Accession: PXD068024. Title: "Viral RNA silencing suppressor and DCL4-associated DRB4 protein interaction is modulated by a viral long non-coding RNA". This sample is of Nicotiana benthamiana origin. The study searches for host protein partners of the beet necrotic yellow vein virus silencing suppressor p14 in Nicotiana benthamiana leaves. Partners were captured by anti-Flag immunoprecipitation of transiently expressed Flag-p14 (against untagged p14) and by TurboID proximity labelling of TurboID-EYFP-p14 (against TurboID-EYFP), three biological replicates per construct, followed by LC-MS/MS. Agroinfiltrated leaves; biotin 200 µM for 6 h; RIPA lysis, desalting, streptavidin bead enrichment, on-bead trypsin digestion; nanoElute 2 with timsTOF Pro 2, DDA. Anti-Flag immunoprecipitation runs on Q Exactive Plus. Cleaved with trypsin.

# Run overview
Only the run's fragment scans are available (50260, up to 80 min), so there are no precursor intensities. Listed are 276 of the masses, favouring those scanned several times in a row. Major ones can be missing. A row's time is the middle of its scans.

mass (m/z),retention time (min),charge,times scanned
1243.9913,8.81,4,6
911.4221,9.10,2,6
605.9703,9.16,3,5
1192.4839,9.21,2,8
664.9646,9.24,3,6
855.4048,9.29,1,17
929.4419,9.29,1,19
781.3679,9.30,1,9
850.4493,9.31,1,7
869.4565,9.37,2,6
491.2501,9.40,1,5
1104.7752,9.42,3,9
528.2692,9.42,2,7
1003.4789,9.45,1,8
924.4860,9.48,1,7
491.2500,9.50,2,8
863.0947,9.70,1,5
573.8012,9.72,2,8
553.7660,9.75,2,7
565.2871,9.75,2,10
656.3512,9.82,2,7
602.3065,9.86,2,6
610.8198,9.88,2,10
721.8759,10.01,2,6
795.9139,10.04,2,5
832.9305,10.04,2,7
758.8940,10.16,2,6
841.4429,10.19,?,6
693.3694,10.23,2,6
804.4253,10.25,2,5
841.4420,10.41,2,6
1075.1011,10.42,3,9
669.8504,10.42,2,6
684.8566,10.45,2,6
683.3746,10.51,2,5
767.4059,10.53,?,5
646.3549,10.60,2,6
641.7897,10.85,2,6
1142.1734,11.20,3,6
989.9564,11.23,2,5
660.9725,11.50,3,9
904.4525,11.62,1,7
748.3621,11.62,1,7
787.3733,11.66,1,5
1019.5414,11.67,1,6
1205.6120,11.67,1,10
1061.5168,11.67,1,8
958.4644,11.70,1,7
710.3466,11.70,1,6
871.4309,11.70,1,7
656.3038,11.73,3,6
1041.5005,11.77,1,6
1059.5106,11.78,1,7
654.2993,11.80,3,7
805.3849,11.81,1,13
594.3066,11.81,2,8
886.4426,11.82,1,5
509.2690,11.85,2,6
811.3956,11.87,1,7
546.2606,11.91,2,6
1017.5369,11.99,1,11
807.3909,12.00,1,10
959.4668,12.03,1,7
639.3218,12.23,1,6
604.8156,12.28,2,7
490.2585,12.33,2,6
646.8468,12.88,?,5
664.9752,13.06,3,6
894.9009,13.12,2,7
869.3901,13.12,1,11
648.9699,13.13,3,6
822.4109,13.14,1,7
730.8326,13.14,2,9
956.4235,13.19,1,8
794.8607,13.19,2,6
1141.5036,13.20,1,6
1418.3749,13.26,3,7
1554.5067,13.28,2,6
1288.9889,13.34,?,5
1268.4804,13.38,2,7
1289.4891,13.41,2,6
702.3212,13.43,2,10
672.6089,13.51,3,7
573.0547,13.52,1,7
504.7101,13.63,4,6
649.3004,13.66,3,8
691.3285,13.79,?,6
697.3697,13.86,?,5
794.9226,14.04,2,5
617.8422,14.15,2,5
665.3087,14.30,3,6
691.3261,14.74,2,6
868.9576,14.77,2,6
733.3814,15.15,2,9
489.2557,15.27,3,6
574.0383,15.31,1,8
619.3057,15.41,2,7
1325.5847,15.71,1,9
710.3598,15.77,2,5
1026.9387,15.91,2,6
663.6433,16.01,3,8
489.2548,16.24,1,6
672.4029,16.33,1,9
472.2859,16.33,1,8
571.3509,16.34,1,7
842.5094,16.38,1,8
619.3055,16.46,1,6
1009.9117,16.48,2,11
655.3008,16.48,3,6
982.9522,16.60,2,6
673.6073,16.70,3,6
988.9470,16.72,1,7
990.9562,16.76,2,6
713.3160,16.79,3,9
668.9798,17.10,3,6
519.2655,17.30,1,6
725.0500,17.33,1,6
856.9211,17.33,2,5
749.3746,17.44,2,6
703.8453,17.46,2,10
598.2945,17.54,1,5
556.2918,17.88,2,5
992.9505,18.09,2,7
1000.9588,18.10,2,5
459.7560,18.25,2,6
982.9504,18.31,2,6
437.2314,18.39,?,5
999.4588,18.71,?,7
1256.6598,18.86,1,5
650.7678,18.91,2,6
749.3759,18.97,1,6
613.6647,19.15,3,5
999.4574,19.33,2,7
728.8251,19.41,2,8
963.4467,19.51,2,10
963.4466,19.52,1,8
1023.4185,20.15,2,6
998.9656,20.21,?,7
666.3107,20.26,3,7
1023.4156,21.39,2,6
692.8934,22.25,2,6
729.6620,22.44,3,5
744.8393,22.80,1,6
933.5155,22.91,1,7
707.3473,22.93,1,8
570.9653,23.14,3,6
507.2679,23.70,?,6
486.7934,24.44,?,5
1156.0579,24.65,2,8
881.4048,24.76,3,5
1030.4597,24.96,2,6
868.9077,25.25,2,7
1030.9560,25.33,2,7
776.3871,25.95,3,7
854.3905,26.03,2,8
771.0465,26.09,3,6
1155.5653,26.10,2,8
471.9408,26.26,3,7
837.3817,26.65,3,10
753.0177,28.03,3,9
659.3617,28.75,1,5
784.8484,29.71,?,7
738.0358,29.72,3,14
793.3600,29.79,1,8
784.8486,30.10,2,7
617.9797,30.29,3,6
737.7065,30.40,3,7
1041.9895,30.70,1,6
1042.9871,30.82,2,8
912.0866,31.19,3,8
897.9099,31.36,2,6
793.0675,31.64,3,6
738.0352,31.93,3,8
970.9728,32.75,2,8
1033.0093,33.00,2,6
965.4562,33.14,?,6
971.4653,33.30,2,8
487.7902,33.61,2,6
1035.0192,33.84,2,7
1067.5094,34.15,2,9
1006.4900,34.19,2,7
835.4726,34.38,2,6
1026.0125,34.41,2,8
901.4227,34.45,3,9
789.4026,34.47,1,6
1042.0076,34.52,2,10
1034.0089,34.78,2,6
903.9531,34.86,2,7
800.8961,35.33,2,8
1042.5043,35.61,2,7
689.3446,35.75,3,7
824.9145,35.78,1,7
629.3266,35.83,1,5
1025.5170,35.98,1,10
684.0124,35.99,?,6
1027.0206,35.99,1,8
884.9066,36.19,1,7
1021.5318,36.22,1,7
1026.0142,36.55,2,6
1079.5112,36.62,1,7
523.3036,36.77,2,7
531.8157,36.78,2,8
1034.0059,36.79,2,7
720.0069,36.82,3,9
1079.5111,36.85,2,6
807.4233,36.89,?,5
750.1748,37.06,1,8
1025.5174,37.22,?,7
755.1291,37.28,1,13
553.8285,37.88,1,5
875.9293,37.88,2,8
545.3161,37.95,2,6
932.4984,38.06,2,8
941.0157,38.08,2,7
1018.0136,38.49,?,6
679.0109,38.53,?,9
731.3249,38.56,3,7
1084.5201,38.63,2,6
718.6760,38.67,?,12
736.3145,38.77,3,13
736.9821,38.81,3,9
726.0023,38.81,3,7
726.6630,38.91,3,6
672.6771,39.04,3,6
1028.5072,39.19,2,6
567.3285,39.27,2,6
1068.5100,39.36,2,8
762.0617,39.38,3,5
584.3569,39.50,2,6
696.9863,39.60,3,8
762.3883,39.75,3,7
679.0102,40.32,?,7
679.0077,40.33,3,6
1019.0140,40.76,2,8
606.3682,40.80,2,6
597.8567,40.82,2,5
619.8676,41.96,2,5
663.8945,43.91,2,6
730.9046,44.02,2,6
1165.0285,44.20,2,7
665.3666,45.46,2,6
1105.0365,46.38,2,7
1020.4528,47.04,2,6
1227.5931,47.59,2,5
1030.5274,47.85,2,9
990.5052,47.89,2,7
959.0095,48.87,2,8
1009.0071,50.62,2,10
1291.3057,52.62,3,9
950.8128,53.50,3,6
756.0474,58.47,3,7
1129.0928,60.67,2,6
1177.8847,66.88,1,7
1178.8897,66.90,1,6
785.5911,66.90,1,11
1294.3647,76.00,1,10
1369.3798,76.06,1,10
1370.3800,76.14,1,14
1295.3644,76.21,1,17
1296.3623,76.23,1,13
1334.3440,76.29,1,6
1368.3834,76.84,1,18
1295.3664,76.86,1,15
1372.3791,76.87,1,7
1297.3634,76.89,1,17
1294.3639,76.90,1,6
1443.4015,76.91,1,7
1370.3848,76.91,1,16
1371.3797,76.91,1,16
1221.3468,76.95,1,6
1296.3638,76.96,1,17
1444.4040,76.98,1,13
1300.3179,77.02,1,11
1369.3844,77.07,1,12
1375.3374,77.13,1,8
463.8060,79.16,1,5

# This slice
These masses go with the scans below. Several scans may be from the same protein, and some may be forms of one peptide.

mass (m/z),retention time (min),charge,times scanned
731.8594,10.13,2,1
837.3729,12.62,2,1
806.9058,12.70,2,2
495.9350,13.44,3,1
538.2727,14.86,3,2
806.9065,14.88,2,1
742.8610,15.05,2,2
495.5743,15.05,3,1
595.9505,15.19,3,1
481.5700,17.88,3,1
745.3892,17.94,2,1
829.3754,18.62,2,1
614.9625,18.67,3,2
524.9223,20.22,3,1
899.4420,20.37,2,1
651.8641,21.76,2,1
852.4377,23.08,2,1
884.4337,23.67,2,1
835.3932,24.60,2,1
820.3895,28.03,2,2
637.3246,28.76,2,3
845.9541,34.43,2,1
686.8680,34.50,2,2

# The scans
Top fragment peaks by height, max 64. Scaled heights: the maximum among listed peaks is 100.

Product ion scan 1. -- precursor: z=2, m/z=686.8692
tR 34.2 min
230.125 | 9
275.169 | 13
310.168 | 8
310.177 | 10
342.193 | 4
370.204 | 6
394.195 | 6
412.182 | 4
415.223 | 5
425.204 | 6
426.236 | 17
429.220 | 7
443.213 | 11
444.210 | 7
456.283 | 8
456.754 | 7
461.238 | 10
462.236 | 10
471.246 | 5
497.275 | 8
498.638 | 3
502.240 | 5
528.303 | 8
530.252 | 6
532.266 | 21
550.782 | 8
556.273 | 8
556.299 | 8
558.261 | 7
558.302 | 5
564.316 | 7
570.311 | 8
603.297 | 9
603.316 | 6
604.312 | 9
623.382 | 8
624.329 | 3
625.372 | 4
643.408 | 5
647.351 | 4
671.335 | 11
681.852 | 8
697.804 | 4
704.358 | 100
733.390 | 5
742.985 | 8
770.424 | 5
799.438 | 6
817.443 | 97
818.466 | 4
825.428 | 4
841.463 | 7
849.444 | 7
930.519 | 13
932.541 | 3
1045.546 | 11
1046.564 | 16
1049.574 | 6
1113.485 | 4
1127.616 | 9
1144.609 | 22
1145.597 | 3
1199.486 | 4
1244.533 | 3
Peak annotations:
y3+ 275.169
b3-H2O+ 310.177
b4-H2O+ 425.204
b4+ 443.213
y5-NH3+ 444.210
y10-H2O++ 456.754
y5+ 461.238
a5+ 528.303
y6+ 532.266
b5+ 556.299
y7+ 603.316
y8+ 704.358
b7+ 770.424
y9-H2O+ 799.438
y9+ 817.443
b8+ 841.463
y10+ 930.519
y11+ 1045.546
y12-NH3+ 1127.616
y12+ 1144.609
Candidates: {"EVVDLLTAAADGAK": "99%"}
From: Trafficking protein particle complex subunit 9 isoform X1 (LOC104228113, A0A1U7WJI6, Nicotiana sylvestris)

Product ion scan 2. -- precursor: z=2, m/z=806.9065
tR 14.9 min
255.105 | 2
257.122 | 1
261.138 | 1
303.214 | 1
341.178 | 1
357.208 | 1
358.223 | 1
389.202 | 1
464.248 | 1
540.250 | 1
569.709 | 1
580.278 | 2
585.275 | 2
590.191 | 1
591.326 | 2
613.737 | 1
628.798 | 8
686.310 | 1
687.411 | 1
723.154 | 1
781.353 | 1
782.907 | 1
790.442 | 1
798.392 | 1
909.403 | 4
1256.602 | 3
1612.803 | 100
Peak annotations:
b3+ 357.208
y10++ 580.278
b5+ 591.326
y11++ 628.798
y12++ 686.310
precursor-NH3++ 798.392
y8+ 909.403
y11+ 1256.602
precursor+ 1612.803
Candidates: {"KLDPHLEEQFGSGR": "90%"}
From: a variant or close relative of 40S ribosomal protein S8 (LOC104231794, A0A1U7WX54, Nicotiana sylvestris)

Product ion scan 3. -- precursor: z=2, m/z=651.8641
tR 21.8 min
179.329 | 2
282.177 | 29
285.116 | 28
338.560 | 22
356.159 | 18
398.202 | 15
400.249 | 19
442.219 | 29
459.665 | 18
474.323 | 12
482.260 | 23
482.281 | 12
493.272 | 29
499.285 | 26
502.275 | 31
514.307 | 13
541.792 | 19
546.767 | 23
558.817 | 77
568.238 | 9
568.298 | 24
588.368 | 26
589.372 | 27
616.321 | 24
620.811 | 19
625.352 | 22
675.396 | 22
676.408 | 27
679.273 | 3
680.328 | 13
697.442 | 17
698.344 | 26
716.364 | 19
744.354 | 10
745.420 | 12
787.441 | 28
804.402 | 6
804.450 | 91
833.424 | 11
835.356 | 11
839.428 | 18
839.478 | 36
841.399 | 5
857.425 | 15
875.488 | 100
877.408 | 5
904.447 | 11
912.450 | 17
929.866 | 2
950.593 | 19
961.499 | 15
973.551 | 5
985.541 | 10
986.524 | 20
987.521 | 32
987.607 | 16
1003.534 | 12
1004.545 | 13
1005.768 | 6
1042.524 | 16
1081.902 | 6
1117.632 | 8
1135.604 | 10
Peak annotations:
b3-H2O+ 282.177
y4+ 474.323
b5-NH3+ 482.260
y10-H2O++ 493.272
b5+ 499.285
y10++ 502.275
y11++ 558.817
y6+ 588.368
y7+ 675.396
b7-NH3+ 698.344
y8+ 804.450
y9+ 875.488
b10-H2O+ 912.450
y10-H2O+ 985.541
y10-NH3+ 986.524
y10+ 1003.534
y10+ iso1 1004.545
Candidates: {"SVLQAESGGTILK": "99%"}
From: Trafficking protein particle complex subunit 9 isoform X1 (LOC104228113, A0A1U7WJI6, Nicotiana sylvestris)

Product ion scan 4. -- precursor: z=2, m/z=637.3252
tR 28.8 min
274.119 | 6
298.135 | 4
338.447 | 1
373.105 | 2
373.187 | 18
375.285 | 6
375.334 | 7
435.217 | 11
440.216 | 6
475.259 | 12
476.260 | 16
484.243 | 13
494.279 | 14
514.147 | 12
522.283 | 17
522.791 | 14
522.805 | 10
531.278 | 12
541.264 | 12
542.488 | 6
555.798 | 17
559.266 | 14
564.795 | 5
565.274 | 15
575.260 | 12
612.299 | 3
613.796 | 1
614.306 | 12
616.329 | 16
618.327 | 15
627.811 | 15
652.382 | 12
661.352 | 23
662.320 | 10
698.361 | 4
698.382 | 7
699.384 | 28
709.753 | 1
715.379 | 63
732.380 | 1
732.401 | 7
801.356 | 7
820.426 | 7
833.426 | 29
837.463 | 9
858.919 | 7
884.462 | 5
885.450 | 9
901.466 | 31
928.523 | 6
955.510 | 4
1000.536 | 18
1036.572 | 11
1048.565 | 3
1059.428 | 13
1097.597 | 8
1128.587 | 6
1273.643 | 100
Peak annotations:
b5+ 440.216
y5+ 475.259
y10++ 522.283
b6+ 541.264
b7+ 612.299
precursor-H2O++ 627.811
y6+ 661.352
y7+ 732.380
y8+ 833.426
Candidates: {"GGDPLTAWSAAAR selected as M+1": "75%"}
From: Trafficking protein particle complex subunit 9 isoform X1 (LOC104228113, A0A1U7WJI6, Nicotiana sylvestris), if the peptide is right

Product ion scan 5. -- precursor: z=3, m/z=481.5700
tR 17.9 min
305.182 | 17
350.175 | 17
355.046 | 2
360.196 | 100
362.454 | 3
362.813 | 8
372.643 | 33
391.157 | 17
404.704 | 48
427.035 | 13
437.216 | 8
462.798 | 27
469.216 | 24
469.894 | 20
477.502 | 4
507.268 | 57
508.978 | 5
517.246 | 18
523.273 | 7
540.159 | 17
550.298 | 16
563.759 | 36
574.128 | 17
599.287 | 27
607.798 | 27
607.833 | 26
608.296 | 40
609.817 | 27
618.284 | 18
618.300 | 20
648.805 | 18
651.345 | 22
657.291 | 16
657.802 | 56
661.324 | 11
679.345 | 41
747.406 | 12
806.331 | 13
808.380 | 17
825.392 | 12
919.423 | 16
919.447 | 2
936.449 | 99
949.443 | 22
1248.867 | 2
Peak annotations:
y4+ 360.196
b4+ 437.216
y5+ 507.268
b5+ 550.298
y10-NH3++ 563.759
y11-NH3++ 599.287
y11++ 607.798
y11++ iso1 608.296
y6-NH3+ 618.300
a6+ 651.345
b6-H2O+ 661.324
b6+ 679.345
b7+ 808.380
b8-NH3+ 919.423
b8+ 936.449
Candidates: {"LDAHLEEQFGAGR": "98%"}
From: a variant or close relative of 40S ribosomal protein S8 (LOC104231794, A0A1U7WX54, Nicotiana sylvestris)

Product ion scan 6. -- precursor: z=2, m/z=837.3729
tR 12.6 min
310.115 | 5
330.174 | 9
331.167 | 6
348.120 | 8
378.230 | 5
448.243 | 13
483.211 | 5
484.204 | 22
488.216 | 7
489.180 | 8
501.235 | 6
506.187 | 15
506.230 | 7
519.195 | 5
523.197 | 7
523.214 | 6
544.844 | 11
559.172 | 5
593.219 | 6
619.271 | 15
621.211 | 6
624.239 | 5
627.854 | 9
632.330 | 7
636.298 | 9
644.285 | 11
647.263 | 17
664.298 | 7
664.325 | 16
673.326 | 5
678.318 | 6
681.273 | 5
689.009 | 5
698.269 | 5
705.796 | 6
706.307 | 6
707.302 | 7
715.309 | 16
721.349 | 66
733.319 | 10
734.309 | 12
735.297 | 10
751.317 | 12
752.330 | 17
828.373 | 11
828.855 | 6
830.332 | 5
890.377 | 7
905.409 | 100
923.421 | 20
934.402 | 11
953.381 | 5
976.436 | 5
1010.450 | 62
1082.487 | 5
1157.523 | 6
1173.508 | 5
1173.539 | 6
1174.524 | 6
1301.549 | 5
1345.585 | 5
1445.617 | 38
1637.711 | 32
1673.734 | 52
Peak annotations:
y4+ 448.243
b5-H2O+ 483.211
b5-NH3+ 484.204
b5+ 501.235
a6+ 636.298
y11++ 644.285
b6-NH3+ 647.263
b6+ 664.298
y6+ 664.325
y7+ 721.349
b7-H2O+ 733.319
b7-NH3+ 734.309
b7+ 751.317
precursor-H2O++ 828.373
precursor-NH3++ 828.855
y8-H2O+ 905.409
y8+ 923.421
b8+ 953.381
y9+ 1010.450
y10+ 1173.508
y13+ 1445.617
precursor+ 1673.734
Candidates: {"LDTGNYSW(ox)GSEATTR": "90%"}
From: a variant or close relative of 40S ribosomal protein S8 (LOC104231794, A0A1U7WX54, Nicotiana sylvestris)

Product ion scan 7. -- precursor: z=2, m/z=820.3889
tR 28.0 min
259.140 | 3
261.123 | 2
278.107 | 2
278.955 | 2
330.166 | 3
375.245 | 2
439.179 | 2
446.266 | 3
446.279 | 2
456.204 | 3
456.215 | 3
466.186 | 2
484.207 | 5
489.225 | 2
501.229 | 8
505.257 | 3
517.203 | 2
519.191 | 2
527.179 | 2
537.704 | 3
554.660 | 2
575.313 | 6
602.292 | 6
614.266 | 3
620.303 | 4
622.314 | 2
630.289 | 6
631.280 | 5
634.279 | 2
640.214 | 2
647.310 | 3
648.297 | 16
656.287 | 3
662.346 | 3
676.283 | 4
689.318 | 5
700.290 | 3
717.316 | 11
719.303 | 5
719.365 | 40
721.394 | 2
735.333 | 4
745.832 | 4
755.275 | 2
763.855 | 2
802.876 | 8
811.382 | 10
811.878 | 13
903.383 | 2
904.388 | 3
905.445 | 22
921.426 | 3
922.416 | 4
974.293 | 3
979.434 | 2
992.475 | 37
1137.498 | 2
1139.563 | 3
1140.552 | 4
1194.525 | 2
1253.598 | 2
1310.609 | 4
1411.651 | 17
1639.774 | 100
Peak annotations:
y2-NH3+ 259.140
b3+ 330.166
y4+ 446.266
b5-NH3+ 484.207
b5+ 501.229
y5+ 575.313
a6+ 620.303
b6-H2O+ 630.289
b6-NH3+ 631.280
b6+ 648.297
y6+ 662.346
b7-H2O+ 717.316
y7+ 719.365
b7+ 735.333
y14++ 763.855
precursor-H2O++ 811.382
precursor-NH3++ 811.878
b8-H2O+ 903.383
b8-NH3+ 904.388
y8+ 905.445
y9+ 992.475
y10+ 1139.563
y11+ 1253.598
y12+ 1310.609
y13+ 1411.651
precursor+ 1639.774
Candidates: {"LDTGNFSWGSEAVTR": "99%"}
From: a variant or close relative of 40S ribosomal protein S8 (LOC104231794, A0A1U7WX54, Nicotiana sylvestris)

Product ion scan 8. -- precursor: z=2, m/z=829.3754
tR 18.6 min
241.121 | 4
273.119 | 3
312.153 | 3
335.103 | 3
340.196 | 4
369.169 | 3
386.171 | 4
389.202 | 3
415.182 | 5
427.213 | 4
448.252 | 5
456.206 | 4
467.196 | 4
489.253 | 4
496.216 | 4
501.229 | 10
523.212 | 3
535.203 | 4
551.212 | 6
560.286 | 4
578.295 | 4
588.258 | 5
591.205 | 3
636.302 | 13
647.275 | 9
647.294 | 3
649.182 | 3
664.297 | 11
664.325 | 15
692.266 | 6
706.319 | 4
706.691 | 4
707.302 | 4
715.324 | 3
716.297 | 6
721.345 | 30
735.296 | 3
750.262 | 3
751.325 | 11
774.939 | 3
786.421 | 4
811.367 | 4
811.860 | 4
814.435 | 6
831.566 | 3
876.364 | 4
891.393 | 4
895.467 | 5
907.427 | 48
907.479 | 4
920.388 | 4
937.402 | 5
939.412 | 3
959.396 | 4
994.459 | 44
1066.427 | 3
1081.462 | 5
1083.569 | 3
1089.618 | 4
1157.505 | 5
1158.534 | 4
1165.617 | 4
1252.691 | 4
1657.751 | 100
Relative to scan 6, this peptide measures about 15.99 Da lighter. The peaks in common include scan 6's b5+, b6+, b7+, y4+, y6+ and y7+. Moved by the same mass: scan 6's b8+ to 937.402, y8+ to 907.427, y9+ to 994.459, y10+ to 1157.505.
Peak annotations:
TGN internal 273.119
b3-H2O+ 312.153
y4+ 448.252
b5+ 501.229
a6+ 636.302
b6-NH3+ 647.275
y6-NH3+ 647.294
b6+ 664.297
y6+ 664.325
y13-H2O++ 706.319
y13++ 715.324
y7+ 721.345
b7+ 751.325
y8+ 907.427
b8-NH3+ 920.388
b8+ 937.402
y9+ 994.459
b10+ 1081.462
y10+ 1157.505
precursor+ 1657.751
Candidates: {"LDTGNYSWGSEATTR": "99%"}
From: a variant or close relative of 40S ribosomal protein S8 (LOC104231794, A0A1U7WX54, Nicotiana sylvestris)

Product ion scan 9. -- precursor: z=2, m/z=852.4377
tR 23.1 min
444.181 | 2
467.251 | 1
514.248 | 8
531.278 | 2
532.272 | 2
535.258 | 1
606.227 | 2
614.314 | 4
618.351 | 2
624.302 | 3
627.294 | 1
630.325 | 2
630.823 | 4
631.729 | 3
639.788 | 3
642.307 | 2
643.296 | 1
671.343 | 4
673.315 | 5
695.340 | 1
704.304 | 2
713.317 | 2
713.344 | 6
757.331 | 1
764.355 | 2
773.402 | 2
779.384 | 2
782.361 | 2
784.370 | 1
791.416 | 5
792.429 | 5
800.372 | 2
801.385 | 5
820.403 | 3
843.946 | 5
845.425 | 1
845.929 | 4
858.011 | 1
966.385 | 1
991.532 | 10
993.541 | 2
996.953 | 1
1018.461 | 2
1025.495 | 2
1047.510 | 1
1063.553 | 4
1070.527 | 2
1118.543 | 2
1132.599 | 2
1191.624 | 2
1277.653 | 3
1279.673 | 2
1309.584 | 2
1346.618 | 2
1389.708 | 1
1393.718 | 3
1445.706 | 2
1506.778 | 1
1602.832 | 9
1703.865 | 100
Peak annotations:
b5+ 514.248
a6+ 614.314
b6-H2O+ 624.302
y12-H2O++ 630.325
y12-NH3++ 630.823
b6+ 642.307
b7-H2O+ 695.340
b7+ 713.344
y7-H2O+ 773.402
b8-H2O+ 782.361
y7+ 791.416
b8+ 800.372
y9+ 991.532
y12+ 1277.653
y15+ 1602.832
precursor+ 1703.865
Candidates: {"TPLDSQASLSSEEVIK": "90%"}
From: Trafficking protein particle complex subunit 9 isoform X1 (LOC104228113, A0A1U7WJI6, Nicotiana sylvestris)

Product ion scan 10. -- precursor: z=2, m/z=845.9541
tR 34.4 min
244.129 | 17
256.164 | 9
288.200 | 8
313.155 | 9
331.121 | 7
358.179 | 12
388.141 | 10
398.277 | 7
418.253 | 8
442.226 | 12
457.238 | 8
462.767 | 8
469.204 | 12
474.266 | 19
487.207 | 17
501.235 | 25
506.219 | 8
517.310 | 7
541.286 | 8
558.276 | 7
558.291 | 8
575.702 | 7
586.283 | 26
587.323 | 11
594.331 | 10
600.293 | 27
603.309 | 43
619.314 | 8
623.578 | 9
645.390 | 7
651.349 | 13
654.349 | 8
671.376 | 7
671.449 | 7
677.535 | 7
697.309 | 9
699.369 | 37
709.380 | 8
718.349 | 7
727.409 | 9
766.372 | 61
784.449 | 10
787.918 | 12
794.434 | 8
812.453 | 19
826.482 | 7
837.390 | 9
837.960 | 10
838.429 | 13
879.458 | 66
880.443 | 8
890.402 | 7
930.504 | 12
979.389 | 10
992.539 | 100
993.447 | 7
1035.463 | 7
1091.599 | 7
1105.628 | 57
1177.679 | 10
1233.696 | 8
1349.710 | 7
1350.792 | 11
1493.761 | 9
Peak annotations:
VGS internal 244.129
b3+ 256.164
y2+ 288.200
y4-NH3+ 457.238
y4+ 474.266
a7+ 558.291
b7+ 586.283
y5+ 603.309
a8+ 671.376
b8+ 699.369
y13-H2O++ 709.380
y6+ 766.372
y15-NH3++ 787.918
b9-H2O+ 794.434
b9+ 812.453
y7+ 879.458
y8+ 992.539
y9+ 1105.628
y11+ 1233.696
Candidates: {"VVGSDGAIILYEGEIR": "99%"}
From: Trafficking protein particle complex subunit 9 isoform X1 (LOC104228113, A0A1U7WJI6, Nicotiana sylvestris)

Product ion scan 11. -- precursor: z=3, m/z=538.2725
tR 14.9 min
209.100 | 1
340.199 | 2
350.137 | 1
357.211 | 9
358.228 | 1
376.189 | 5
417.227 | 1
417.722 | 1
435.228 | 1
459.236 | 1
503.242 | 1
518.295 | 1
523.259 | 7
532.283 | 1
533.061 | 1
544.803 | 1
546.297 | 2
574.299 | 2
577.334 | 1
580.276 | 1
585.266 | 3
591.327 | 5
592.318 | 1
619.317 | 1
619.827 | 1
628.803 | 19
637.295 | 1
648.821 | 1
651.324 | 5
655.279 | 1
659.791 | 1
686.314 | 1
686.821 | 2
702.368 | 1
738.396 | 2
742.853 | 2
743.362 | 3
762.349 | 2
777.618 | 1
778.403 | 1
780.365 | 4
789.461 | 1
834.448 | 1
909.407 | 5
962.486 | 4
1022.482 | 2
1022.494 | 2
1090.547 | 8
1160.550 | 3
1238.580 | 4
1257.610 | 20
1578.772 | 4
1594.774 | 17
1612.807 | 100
The same neutral mass as scan 2, at another charge and at about the same time. The peaks in common include scan 2's b3+, b5+, y8+, y10++, y11++ and y12++.
Peak annotations:
b3+ 357.211
y4+ 376.189
b7++ 417.227
y9-NH3++ 503.242
y5+ 523.259
b5-NH3+ 574.299
y10++ 580.276
b5+ 591.327
b10++ 619.317
y11++ 628.803
y6+ 651.324
y12++ 686.314
y12++ iso1 686.821
y13++ 742.853
y7-H2O+ 762.349
y7+ 780.365
y8+ 909.407
b8+ 962.486
y9+ 1022.494
b9+ 1090.547
y11-H2O+ 1238.580
precursor+ 1612.807
Candidates: {"KLDPHLEEQFGSGR": "99%"}
From: a variant or close relative of 40S ribosomal protein S8 (LOC104231794, A0A1U7WX54, Nicotiana sylvestris)

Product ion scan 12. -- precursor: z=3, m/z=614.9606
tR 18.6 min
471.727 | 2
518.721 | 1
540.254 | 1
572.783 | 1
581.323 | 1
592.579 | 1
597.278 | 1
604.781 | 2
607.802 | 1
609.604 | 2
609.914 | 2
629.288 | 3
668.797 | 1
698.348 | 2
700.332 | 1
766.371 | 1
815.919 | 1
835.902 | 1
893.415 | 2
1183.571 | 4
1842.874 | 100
Peak annotations:
b9++ 540.254
b10++ 604.781
y11++ 607.802
b5+ 629.288
b11++ 668.797
b6+ 700.332
y8+ 893.415
precursor+ 1842.874
Candidates: {"DRQ(deam)LDAHLEEQFGAGR": "85%"}
From: a variant or close relative of 40S ribosomal protein S8 (LOC104231794, A0A1U7WX54, Nicotiana sylvestris)

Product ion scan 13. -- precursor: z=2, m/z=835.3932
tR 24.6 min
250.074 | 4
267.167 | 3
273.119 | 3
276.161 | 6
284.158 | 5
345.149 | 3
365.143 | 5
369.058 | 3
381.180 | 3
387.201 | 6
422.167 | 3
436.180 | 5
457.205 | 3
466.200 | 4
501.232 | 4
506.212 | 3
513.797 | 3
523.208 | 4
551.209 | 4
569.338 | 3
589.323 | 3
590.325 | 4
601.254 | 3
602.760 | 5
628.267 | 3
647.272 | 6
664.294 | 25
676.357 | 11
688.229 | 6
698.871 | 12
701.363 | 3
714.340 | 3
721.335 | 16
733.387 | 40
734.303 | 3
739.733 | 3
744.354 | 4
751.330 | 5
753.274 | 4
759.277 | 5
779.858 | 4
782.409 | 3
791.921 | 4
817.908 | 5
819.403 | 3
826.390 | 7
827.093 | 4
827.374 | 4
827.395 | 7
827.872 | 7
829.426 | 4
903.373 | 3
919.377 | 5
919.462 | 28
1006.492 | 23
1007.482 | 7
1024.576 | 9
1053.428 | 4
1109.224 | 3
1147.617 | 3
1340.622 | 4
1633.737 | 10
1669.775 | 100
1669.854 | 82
Peak annotations:
TGN internal 273.119
NYS internal 365.143
GNYS internal 422.167
TGNY internal 436.180
b5+ 501.232
y5+ 589.323
b6-NH3+ 647.272
b6+ 664.294
y6+ 676.357
y13++ 721.335
y7+ 733.387
b7-NH3+ 734.303
b7+ 751.330
precursor-H2O++ 826.390
b8-H2O+ 919.377
y8+ 919.462
y9+ 1006.492
y12+ 1340.622
precursor+ 1669.775
Candidates: {"LDTGNYSWGSEAITR": "99%"}
From: a variant or close relative of 40S ribosomal protein S8 (LOC104231794, A0A1U7WX54, Nicotiana sylvestris)

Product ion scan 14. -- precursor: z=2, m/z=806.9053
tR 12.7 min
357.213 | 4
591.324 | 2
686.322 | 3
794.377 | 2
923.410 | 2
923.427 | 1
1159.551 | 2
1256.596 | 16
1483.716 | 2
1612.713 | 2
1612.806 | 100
Peak annotations:
b3+ 357.213
b5+ 591.324
y12++ 686.322
y7+ 794.377
y8+ 923.427
y10+ 1159.551
y11+ 1256.596
precursor+ 1612.806
Candidates: {"KIDPHVEEQFASGR": "90%"}
From: a variant or close relative of 40S ribosomal protein S8 (LOC104231794, A0A1U7WX54, Nicotiana sylvestris)

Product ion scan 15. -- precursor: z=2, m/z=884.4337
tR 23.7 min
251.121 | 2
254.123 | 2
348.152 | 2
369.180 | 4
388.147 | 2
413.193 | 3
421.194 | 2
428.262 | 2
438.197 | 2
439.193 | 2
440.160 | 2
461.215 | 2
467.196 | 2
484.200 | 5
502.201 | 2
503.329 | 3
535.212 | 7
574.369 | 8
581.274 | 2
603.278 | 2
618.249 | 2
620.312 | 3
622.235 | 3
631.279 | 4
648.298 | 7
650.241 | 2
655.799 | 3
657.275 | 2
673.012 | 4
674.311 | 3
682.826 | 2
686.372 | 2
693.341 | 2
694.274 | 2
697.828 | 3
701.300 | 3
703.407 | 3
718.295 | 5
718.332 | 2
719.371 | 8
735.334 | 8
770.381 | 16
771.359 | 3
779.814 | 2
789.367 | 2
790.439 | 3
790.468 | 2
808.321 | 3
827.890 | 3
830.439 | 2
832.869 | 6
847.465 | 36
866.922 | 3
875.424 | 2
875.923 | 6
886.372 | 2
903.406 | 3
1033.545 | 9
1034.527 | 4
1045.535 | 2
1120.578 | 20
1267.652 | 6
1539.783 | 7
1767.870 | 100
Relative to scan 7, the neutral mass is about 128.09 Da heavier. Shared peaks include scan 7's b6+ and b7+. Moved by the same mass: that scan's y4+ to 574.369 (y5+ here), y5+ to 703.407 (y6+ here), y6+ to 790.439 (y7+ here), y7+ to 847.465 (y8+ here), y8+ to 1033.545 (y9+ here).
Peak annotations:
b4-H2O+ 369.180
DTGN internal 388.147
AVTR internal 428.262
b5-NH3+ 484.200
y4+ 503.329
y5+ 574.369
b6-NH3+ 631.279
b6+ 648.298
y12-NH3++ 682.826
y6-NH3+ 686.372
y6+ 703.407
b7-NH3+ 718.295
b7+ 735.334
y14++ 770.381
y7+ 790.439
y15++ 827.890
y8-NH3+ 830.439
y8+ 847.465
precursor-H2O++ 875.424
precursor-NH3++ 875.923
b8-H2O+ 903.406
y9+ 1033.545
y10+ 1120.578
y11+ 1267.652
y14+ 1539.783
precursor+ 1767.870
Candidates: {"LDTGNFSWGSEAVTRK": "99%"}
From: a variant or close relative of 40S ribosomal protein S8 (LOC104231794, A0A1U7WX54, Nicotiana sylvestris)

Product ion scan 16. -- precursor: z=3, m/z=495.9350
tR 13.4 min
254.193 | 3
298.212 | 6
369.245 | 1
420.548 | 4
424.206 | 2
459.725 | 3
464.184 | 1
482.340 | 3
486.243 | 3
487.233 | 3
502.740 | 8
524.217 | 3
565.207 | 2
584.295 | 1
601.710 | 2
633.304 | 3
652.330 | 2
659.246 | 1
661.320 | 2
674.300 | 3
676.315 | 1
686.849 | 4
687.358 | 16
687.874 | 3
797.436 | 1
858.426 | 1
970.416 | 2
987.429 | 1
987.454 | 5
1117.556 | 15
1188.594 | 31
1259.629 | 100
Peak annotations:
b3+ 298.212
b4+ 369.245
y12+++ 420.548
b5+ 482.340
y9++ 502.740
y6+ 674.300
y13++ 686.849
y9-NH3+ 987.454
y10+ 1117.556
y11+ 1188.594
y12+ 1259.629
Candidates: {"LLAAISSRPGQC(cam)GR": "90%"}
From: a variant or close relative of 40S ribosomal protein S8 (LOC104231794, A0A1U7WX54, Nicotiana sylvestris)

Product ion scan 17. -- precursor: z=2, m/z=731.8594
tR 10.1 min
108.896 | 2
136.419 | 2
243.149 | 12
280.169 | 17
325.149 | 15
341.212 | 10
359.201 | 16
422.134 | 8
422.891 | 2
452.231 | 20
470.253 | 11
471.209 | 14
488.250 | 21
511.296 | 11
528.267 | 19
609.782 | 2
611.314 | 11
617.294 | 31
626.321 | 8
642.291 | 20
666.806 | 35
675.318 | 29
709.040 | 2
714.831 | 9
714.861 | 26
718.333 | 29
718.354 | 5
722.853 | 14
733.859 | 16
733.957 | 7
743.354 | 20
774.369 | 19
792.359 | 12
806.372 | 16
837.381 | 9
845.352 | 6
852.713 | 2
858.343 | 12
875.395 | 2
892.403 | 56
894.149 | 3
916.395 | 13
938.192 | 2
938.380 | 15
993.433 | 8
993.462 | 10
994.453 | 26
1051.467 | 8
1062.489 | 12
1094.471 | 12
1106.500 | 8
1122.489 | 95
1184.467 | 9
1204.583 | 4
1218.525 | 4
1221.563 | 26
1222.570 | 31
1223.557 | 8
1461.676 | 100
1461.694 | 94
Peak annotations:
b3+ 341.212
y3+ 359.201
b4+ 470.253
y4+ 488.250
y5+ 617.294
y12-NH3++ 666.806
y12++ 675.318
y6+ 718.333
precursor-H2O++ 722.853
y8+ 892.403
y9+ 993.462
y10+ 1122.489
y11+ 1221.563
y11+ iso1 1222.570
Candidates: {"IQVETSSTEESPR": "99%"}
From: Trafficking protein particle complex subunit 9 isoform X1 (LOC104228113, A0A1U7WJI6, Nicotiana sylvestris)

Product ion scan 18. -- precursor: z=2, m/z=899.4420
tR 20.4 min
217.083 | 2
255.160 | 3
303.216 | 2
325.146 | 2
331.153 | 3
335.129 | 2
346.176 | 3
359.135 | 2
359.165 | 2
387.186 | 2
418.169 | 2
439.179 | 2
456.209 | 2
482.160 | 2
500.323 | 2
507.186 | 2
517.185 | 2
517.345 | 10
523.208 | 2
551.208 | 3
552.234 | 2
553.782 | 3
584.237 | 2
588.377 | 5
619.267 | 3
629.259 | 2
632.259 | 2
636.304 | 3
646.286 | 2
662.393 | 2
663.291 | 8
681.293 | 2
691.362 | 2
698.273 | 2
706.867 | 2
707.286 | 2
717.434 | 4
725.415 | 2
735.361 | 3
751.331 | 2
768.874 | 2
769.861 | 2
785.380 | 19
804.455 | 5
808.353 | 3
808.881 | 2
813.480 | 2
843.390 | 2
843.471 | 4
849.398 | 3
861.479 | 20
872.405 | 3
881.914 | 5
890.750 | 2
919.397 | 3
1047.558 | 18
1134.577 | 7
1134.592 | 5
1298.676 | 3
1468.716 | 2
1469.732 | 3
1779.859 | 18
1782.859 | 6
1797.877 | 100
Relative to scan 13, this peptide measures about 128.10 Da heavier. Recurring here: scan 13's b7+. Shifted by that mass: scan 13's y5+ to 717.434 (y6+ here), y6+ to 804.455 (y7+ here), y7+ to 861.479 (y8+ here), y8+ to 1047.558 (y9+ here), y9+ to 1134.592 (y10+ here).
Peak annotations:
y2+ 303.216
b4+ 387.186
SWGS internal 418.169
y4-NH3+ 500.323
y4+ 517.345
y5+ 588.377
b6-H2O+ 646.286
y6+ 717.434
b7+ 751.331
y14++ 785.380
y7+ 804.455
y8-H2O+ 843.471
y8+ 861.479
b8-H2O+ 919.397
y9+ 1047.558
y10+ 1134.592
y13+ 1468.716
precursor+ 1797.877
Candidates: {"LDTGNYSWGSEAITRK": "99%"}
From: a variant or close relative of 40S ribosomal protein S8 (LOC104231794, A0A1U7WX54, Nicotiana sylvestris)

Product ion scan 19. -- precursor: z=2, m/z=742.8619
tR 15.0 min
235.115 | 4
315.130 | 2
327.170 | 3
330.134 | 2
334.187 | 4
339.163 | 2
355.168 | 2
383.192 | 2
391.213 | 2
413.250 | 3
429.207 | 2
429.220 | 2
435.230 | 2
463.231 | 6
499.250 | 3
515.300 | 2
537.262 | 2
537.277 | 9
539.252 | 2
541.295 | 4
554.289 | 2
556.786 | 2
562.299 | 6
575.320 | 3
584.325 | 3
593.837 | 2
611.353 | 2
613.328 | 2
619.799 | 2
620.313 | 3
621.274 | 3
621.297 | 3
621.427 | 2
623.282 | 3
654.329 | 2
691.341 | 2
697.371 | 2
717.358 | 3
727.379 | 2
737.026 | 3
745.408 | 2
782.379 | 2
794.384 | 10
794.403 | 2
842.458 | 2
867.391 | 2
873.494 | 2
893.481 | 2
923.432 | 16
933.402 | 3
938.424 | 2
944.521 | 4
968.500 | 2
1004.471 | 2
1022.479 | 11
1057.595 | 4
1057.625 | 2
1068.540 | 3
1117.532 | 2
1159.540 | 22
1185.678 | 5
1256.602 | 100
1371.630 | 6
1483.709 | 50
Relative to scan 14, the neutral mass is about 128.09 Da lighter. The peaks in common include scan 14's y7+, y8+, y10+ and y11+. Shifted by that mass: that scan's b5+ to 463.231 (b4+ here).
Peak annotations:
PHV internal 334.187
b4+ 463.231
y5+ 537.277
b9-H2O++ 539.252
b5+ 562.299
y11-H2O++ 619.799
b6+ 691.341
y7+ 794.384
y8+ 923.432
y9-H2O+ 1004.471
y9+ 1022.479
y10+ 1159.540
y11+ 1256.602
y12+ 1371.630
Candidates: {"IDPHVEEQFASGR": "99%"}
From: a variant or close relative of 40S ribosomal protein S8 (LOC104231794, A0A1U7WX54, Nicotiana sylvestris)

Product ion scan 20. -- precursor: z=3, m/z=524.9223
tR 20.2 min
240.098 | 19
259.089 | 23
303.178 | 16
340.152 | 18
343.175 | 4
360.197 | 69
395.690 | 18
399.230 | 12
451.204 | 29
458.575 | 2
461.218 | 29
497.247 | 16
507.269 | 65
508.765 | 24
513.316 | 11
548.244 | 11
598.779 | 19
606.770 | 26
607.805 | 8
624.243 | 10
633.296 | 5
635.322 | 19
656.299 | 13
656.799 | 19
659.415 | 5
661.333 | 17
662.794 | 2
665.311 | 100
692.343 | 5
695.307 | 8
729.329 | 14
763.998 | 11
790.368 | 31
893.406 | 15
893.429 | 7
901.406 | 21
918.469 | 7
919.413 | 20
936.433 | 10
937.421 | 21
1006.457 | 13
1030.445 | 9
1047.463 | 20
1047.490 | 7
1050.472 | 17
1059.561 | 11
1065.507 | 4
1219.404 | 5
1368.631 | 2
Peak annotations:
EE internal 259.089
y3+ 303.178
b3-H2O+ 340.152
y4-NH3+ 343.175
y4+ 360.197
b7-H2O++ 395.690
y5+ 507.269
b5-H2O+ 548.244
b10++ 606.770
y11++ 607.805
y6+ 635.322
y12-H2O++ 656.299
y12-NH3++ 656.799
b6-H2O+ 661.333
y12++ 665.311
b7-H2O+ 790.368
y8+ 893.406
b8-H2O+ 919.413
b8+ 937.421
b9-H2O+ 1047.463
Candidates: {"Q(deam)LDAHLEEQFGAGR selected as M+1": "80%", "QLDAHLEEQFGAGR selected as M+2": "5%"}
Deamidation and a 13C precursor both add about 1 Da.
From: a variant or close relative of 40S ribosomal protein S8 (LOC104231794, A0A1U7WX54, Nicotiana sylvestris)

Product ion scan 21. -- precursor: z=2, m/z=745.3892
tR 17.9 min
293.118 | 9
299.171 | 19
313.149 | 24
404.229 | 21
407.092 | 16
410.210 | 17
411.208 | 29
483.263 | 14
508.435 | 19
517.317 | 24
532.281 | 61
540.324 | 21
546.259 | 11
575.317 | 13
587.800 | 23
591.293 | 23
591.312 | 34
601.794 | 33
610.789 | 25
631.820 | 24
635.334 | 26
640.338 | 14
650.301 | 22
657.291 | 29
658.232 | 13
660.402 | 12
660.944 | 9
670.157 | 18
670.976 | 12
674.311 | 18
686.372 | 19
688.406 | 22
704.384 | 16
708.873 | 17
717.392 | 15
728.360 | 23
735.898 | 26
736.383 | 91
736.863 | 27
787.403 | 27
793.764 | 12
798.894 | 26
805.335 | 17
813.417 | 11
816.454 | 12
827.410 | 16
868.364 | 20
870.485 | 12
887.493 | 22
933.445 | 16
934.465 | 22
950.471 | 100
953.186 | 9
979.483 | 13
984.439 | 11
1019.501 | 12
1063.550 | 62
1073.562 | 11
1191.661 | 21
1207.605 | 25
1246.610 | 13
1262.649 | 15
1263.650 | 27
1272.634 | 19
Peak annotations:
b3+ 299.171
b4-NH3+ 410.210
y8++ 532.281
b5+ 540.324
y4+ 546.259
y9-NH3++ 587.800
y10++ 631.820
y5-NH3+ 657.291
y5+ 674.311
precursor-H2O++ 736.383
y6+ 787.403
b7+ 816.454
y7-NH3+ 933.445
y7+ 950.471
y8+ 1063.550
y10+ 1262.649
Candidates: {"QVAQLYLQQENR": "99%"}
From: Trafficking protein particle complex subunit 9 isoform X1 (LOC104228113, A0A1U7WJI6, Nicotiana sylvestris)

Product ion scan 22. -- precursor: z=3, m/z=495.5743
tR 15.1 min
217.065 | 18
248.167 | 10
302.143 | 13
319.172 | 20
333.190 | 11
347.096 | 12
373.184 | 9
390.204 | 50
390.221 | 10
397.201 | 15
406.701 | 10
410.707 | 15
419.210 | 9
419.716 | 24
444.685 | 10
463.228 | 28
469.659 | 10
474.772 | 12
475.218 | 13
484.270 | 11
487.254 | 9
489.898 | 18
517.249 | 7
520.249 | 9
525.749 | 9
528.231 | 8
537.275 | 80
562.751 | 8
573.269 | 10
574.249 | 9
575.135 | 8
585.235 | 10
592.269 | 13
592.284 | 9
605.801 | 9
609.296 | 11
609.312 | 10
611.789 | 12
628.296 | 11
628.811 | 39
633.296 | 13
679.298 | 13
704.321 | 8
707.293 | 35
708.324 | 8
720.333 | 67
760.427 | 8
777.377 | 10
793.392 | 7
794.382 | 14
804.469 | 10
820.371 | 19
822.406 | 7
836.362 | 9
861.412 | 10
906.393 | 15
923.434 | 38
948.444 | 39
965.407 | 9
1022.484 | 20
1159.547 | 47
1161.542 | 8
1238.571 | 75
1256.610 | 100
Same neutral mass as scan 19, at another charge and at about the same time. Shared peaks include scan 19's b4+, y5+, y7+, y8+, y9+, y10+ and y11+.
Peak annotations:
y3-NH3+ 302.143
y3+ 319.172
y4-NH3+ 373.184
y4+ 390.204
b4+ 463.228
precursor-NH3+++ 489.898
y5-NH3+ 520.249
y5+ 537.275
PHVEE internal 592.269
y11++ 628.811
PHVEEQ internal 720.333
y7+ 794.382
b7+ 820.371
y8-NH3+ 906.393
y8+ 923.434
b8+ 948.444
y9+ 1022.484
y10+ 1159.547
y11-H2O+ 1238.571
y11+ 1256.610
Candidates: {"IDPHVEEQFASGR": "99%"}
From: a variant or close relative of 40S ribosomal protein S8 (LOC104231794, A0A1U7WX54, Nicotiana sylvestris)

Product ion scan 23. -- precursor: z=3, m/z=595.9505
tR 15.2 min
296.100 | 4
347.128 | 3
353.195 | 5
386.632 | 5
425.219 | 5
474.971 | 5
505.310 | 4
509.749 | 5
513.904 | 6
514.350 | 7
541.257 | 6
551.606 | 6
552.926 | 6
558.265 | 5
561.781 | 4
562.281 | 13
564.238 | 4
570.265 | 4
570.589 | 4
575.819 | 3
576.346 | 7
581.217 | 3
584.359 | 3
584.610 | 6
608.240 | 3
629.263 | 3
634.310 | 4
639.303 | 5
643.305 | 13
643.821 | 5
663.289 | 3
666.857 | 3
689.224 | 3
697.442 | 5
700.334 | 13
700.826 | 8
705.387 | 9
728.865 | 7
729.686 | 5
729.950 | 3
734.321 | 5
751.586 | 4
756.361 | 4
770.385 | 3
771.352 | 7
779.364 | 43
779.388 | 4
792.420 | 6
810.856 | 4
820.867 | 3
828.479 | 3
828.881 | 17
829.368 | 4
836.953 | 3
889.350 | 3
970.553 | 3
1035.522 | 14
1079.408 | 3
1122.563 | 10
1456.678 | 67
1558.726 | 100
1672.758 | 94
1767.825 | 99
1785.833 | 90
Compared with scan 8, this peptide measures about 128.09 Da heavier. Shifted by that mass, divided by the ion's charge: scan 8's y4+ to 576.346 (y5+ here), y6+ to 792.420 (y7+ here), y8+ to 1035.522 (y9+ here), y9+ to 1122.563 (y10+ here), y13++ to 779.364 (y14++ here).
Peak annotations:
y6++ 353.195
y8++ 425.219
y4+ 505.310
y9-NH3++ 509.749
y10++ 561.781
y5+ 576.346
y11-H2O++ 634.310
y11++ 643.305
y12++ 700.334
y6+ 705.387
y14++ 779.364
y7+ 792.420
y9+ 1035.522
y10+ 1122.563
y13+ 1456.678
y15+ 1672.758
precursor+ 1785.833
Candidates: {"LDTGNYSWGSEATTRK": "99%"}
From: a variant or close relative of 40S ribosomal protein S8 (LOC104231794, A0A1U7WX54, Nicotiana sylvestris)

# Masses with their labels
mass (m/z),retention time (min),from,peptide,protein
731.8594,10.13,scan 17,IQVETSSTEESPR,Trafficking protein particle complex subunit 9 isoform X1 (A0A1U7WJI6)
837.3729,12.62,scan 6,LDTGNYSW(ox)GSEATTR,a variant or close relative of 40S ribosomal protein S8 (A0A1U7WX54)
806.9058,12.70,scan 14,KIDPHVEEQFASGR,a variant or close relative of 40S ribosomal protein S8 (A0A1U7WX54)
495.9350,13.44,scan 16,LLAAISSRPGQC(cam)GR,a variant or close relative of 40S ribosomal protein S8 (A0A1U7WX54)
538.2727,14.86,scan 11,KLDPHLEEQFGSGR,a variant or close relative of 40S ribosomal protein S8 (A0A1U7WX54)
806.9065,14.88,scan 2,KLDPHLEEQFGSGR,a variant or close relative of 40S ribosomal protein S8 (A0A1U7WX54)
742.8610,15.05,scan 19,IDPHVEEQFASGR,a variant or close relative of 40S ribosomal protein S8 (A0A1U7WX54)
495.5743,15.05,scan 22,IDPHVEEQFASGR,a variant or close relative of 40S ribosomal protein S8 (A0A1U7WX54)
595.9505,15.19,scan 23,LDTGNYSWGSEATTRK,a variant or close relative of 40S ribosomal protein S8 (A0A1U7WX54)
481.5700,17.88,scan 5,LDAHLEEQFGAGR,a variant or close relative of 40S ribosomal protein S8 (A0A1U7WX54)
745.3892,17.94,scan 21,QVAQLYLQQENR,Trafficking protein particle complex subunit 9 isoform X1 (A0A1U7WJI6)
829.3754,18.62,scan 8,LDTGNYSWGSEATTR,a variant or close relative of 40S ribosomal protein S8 (A0A1U7WX54)
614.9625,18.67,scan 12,DRQ(deam)LDAHLEEQFGAGR,a variant or close relative of 40S ribosomal protein S8 (A0A1U7WX54)
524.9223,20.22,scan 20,Q(deam)LDAHLEEQFGAGR selected as M+1 (uncertain),a variant or close relative of 40S ribosomal protein S8 (A0A1U7WX54)
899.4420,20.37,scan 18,LDTGNYSWGSEAITRK,a variant or close relative of 40S ribosomal protein S8 (A0A1U7WX54)
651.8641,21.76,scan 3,SVLQAESGGTILK,Trafficking protein particle complex subunit 9 isoform X1 (A0A1U7WJI6)
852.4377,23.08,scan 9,TPLDSQASLSSEEVIK,Trafficking protein particle complex subunit 9 isoform X1 (A0A1U7WJI6)
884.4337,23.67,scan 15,LDTGNFSWGSEAVTRK,a variant or close relative of 40S ribosomal protein S8 (A0A1U7WX54)
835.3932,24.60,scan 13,LDTGNYSWGSEAITR,a variant or close relative of 40S ribosomal protein S8 (A0A1U7WX54)
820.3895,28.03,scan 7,LDTGNFSWGSEAVTR,a variant or close relative of 40S ribosomal protein S8 (A0A1U7WX54)
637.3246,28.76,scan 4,GGDPLTAWSAAAR selected as M+1 (uncertain),"Trafficking protein particle complex subunit 9 isoform X1 (A0A1U7WJI6), if the peptide is right"
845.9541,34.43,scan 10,VVGSDGAIILYEGEIR,Trafficking protein particle complex subunit 9 isoform X1 (A0A1U7WJI6)
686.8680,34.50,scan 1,EVVDLLTAAADGAK,Trafficking protein particle complex subunit 9 isoform X1 (A0A1U7WJI6)

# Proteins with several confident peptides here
- Scans 1, 3, 9, 10, 17 and 21: 6 peptides of Trafficking protein particle complex subunit 9 isoform X1 (LOC104228113, A0A1U7WJI6, Nicotiana sylvestris). These scans cover residues 181-209, 333-346, 380-391, 703-718 and 868-880 of its 1188 residues. Scan 4 may belong here too.
- Scans 2, 5, 6, 7, 8, 11, 12, 13, 14, 15, 16, 18, 19, 20, 22 and 23: 13 peptides of 40S ribosomal protein S8 (LOC104231794, A0A1U7WX54, Nicotiana sylvestris) or of its close relatives.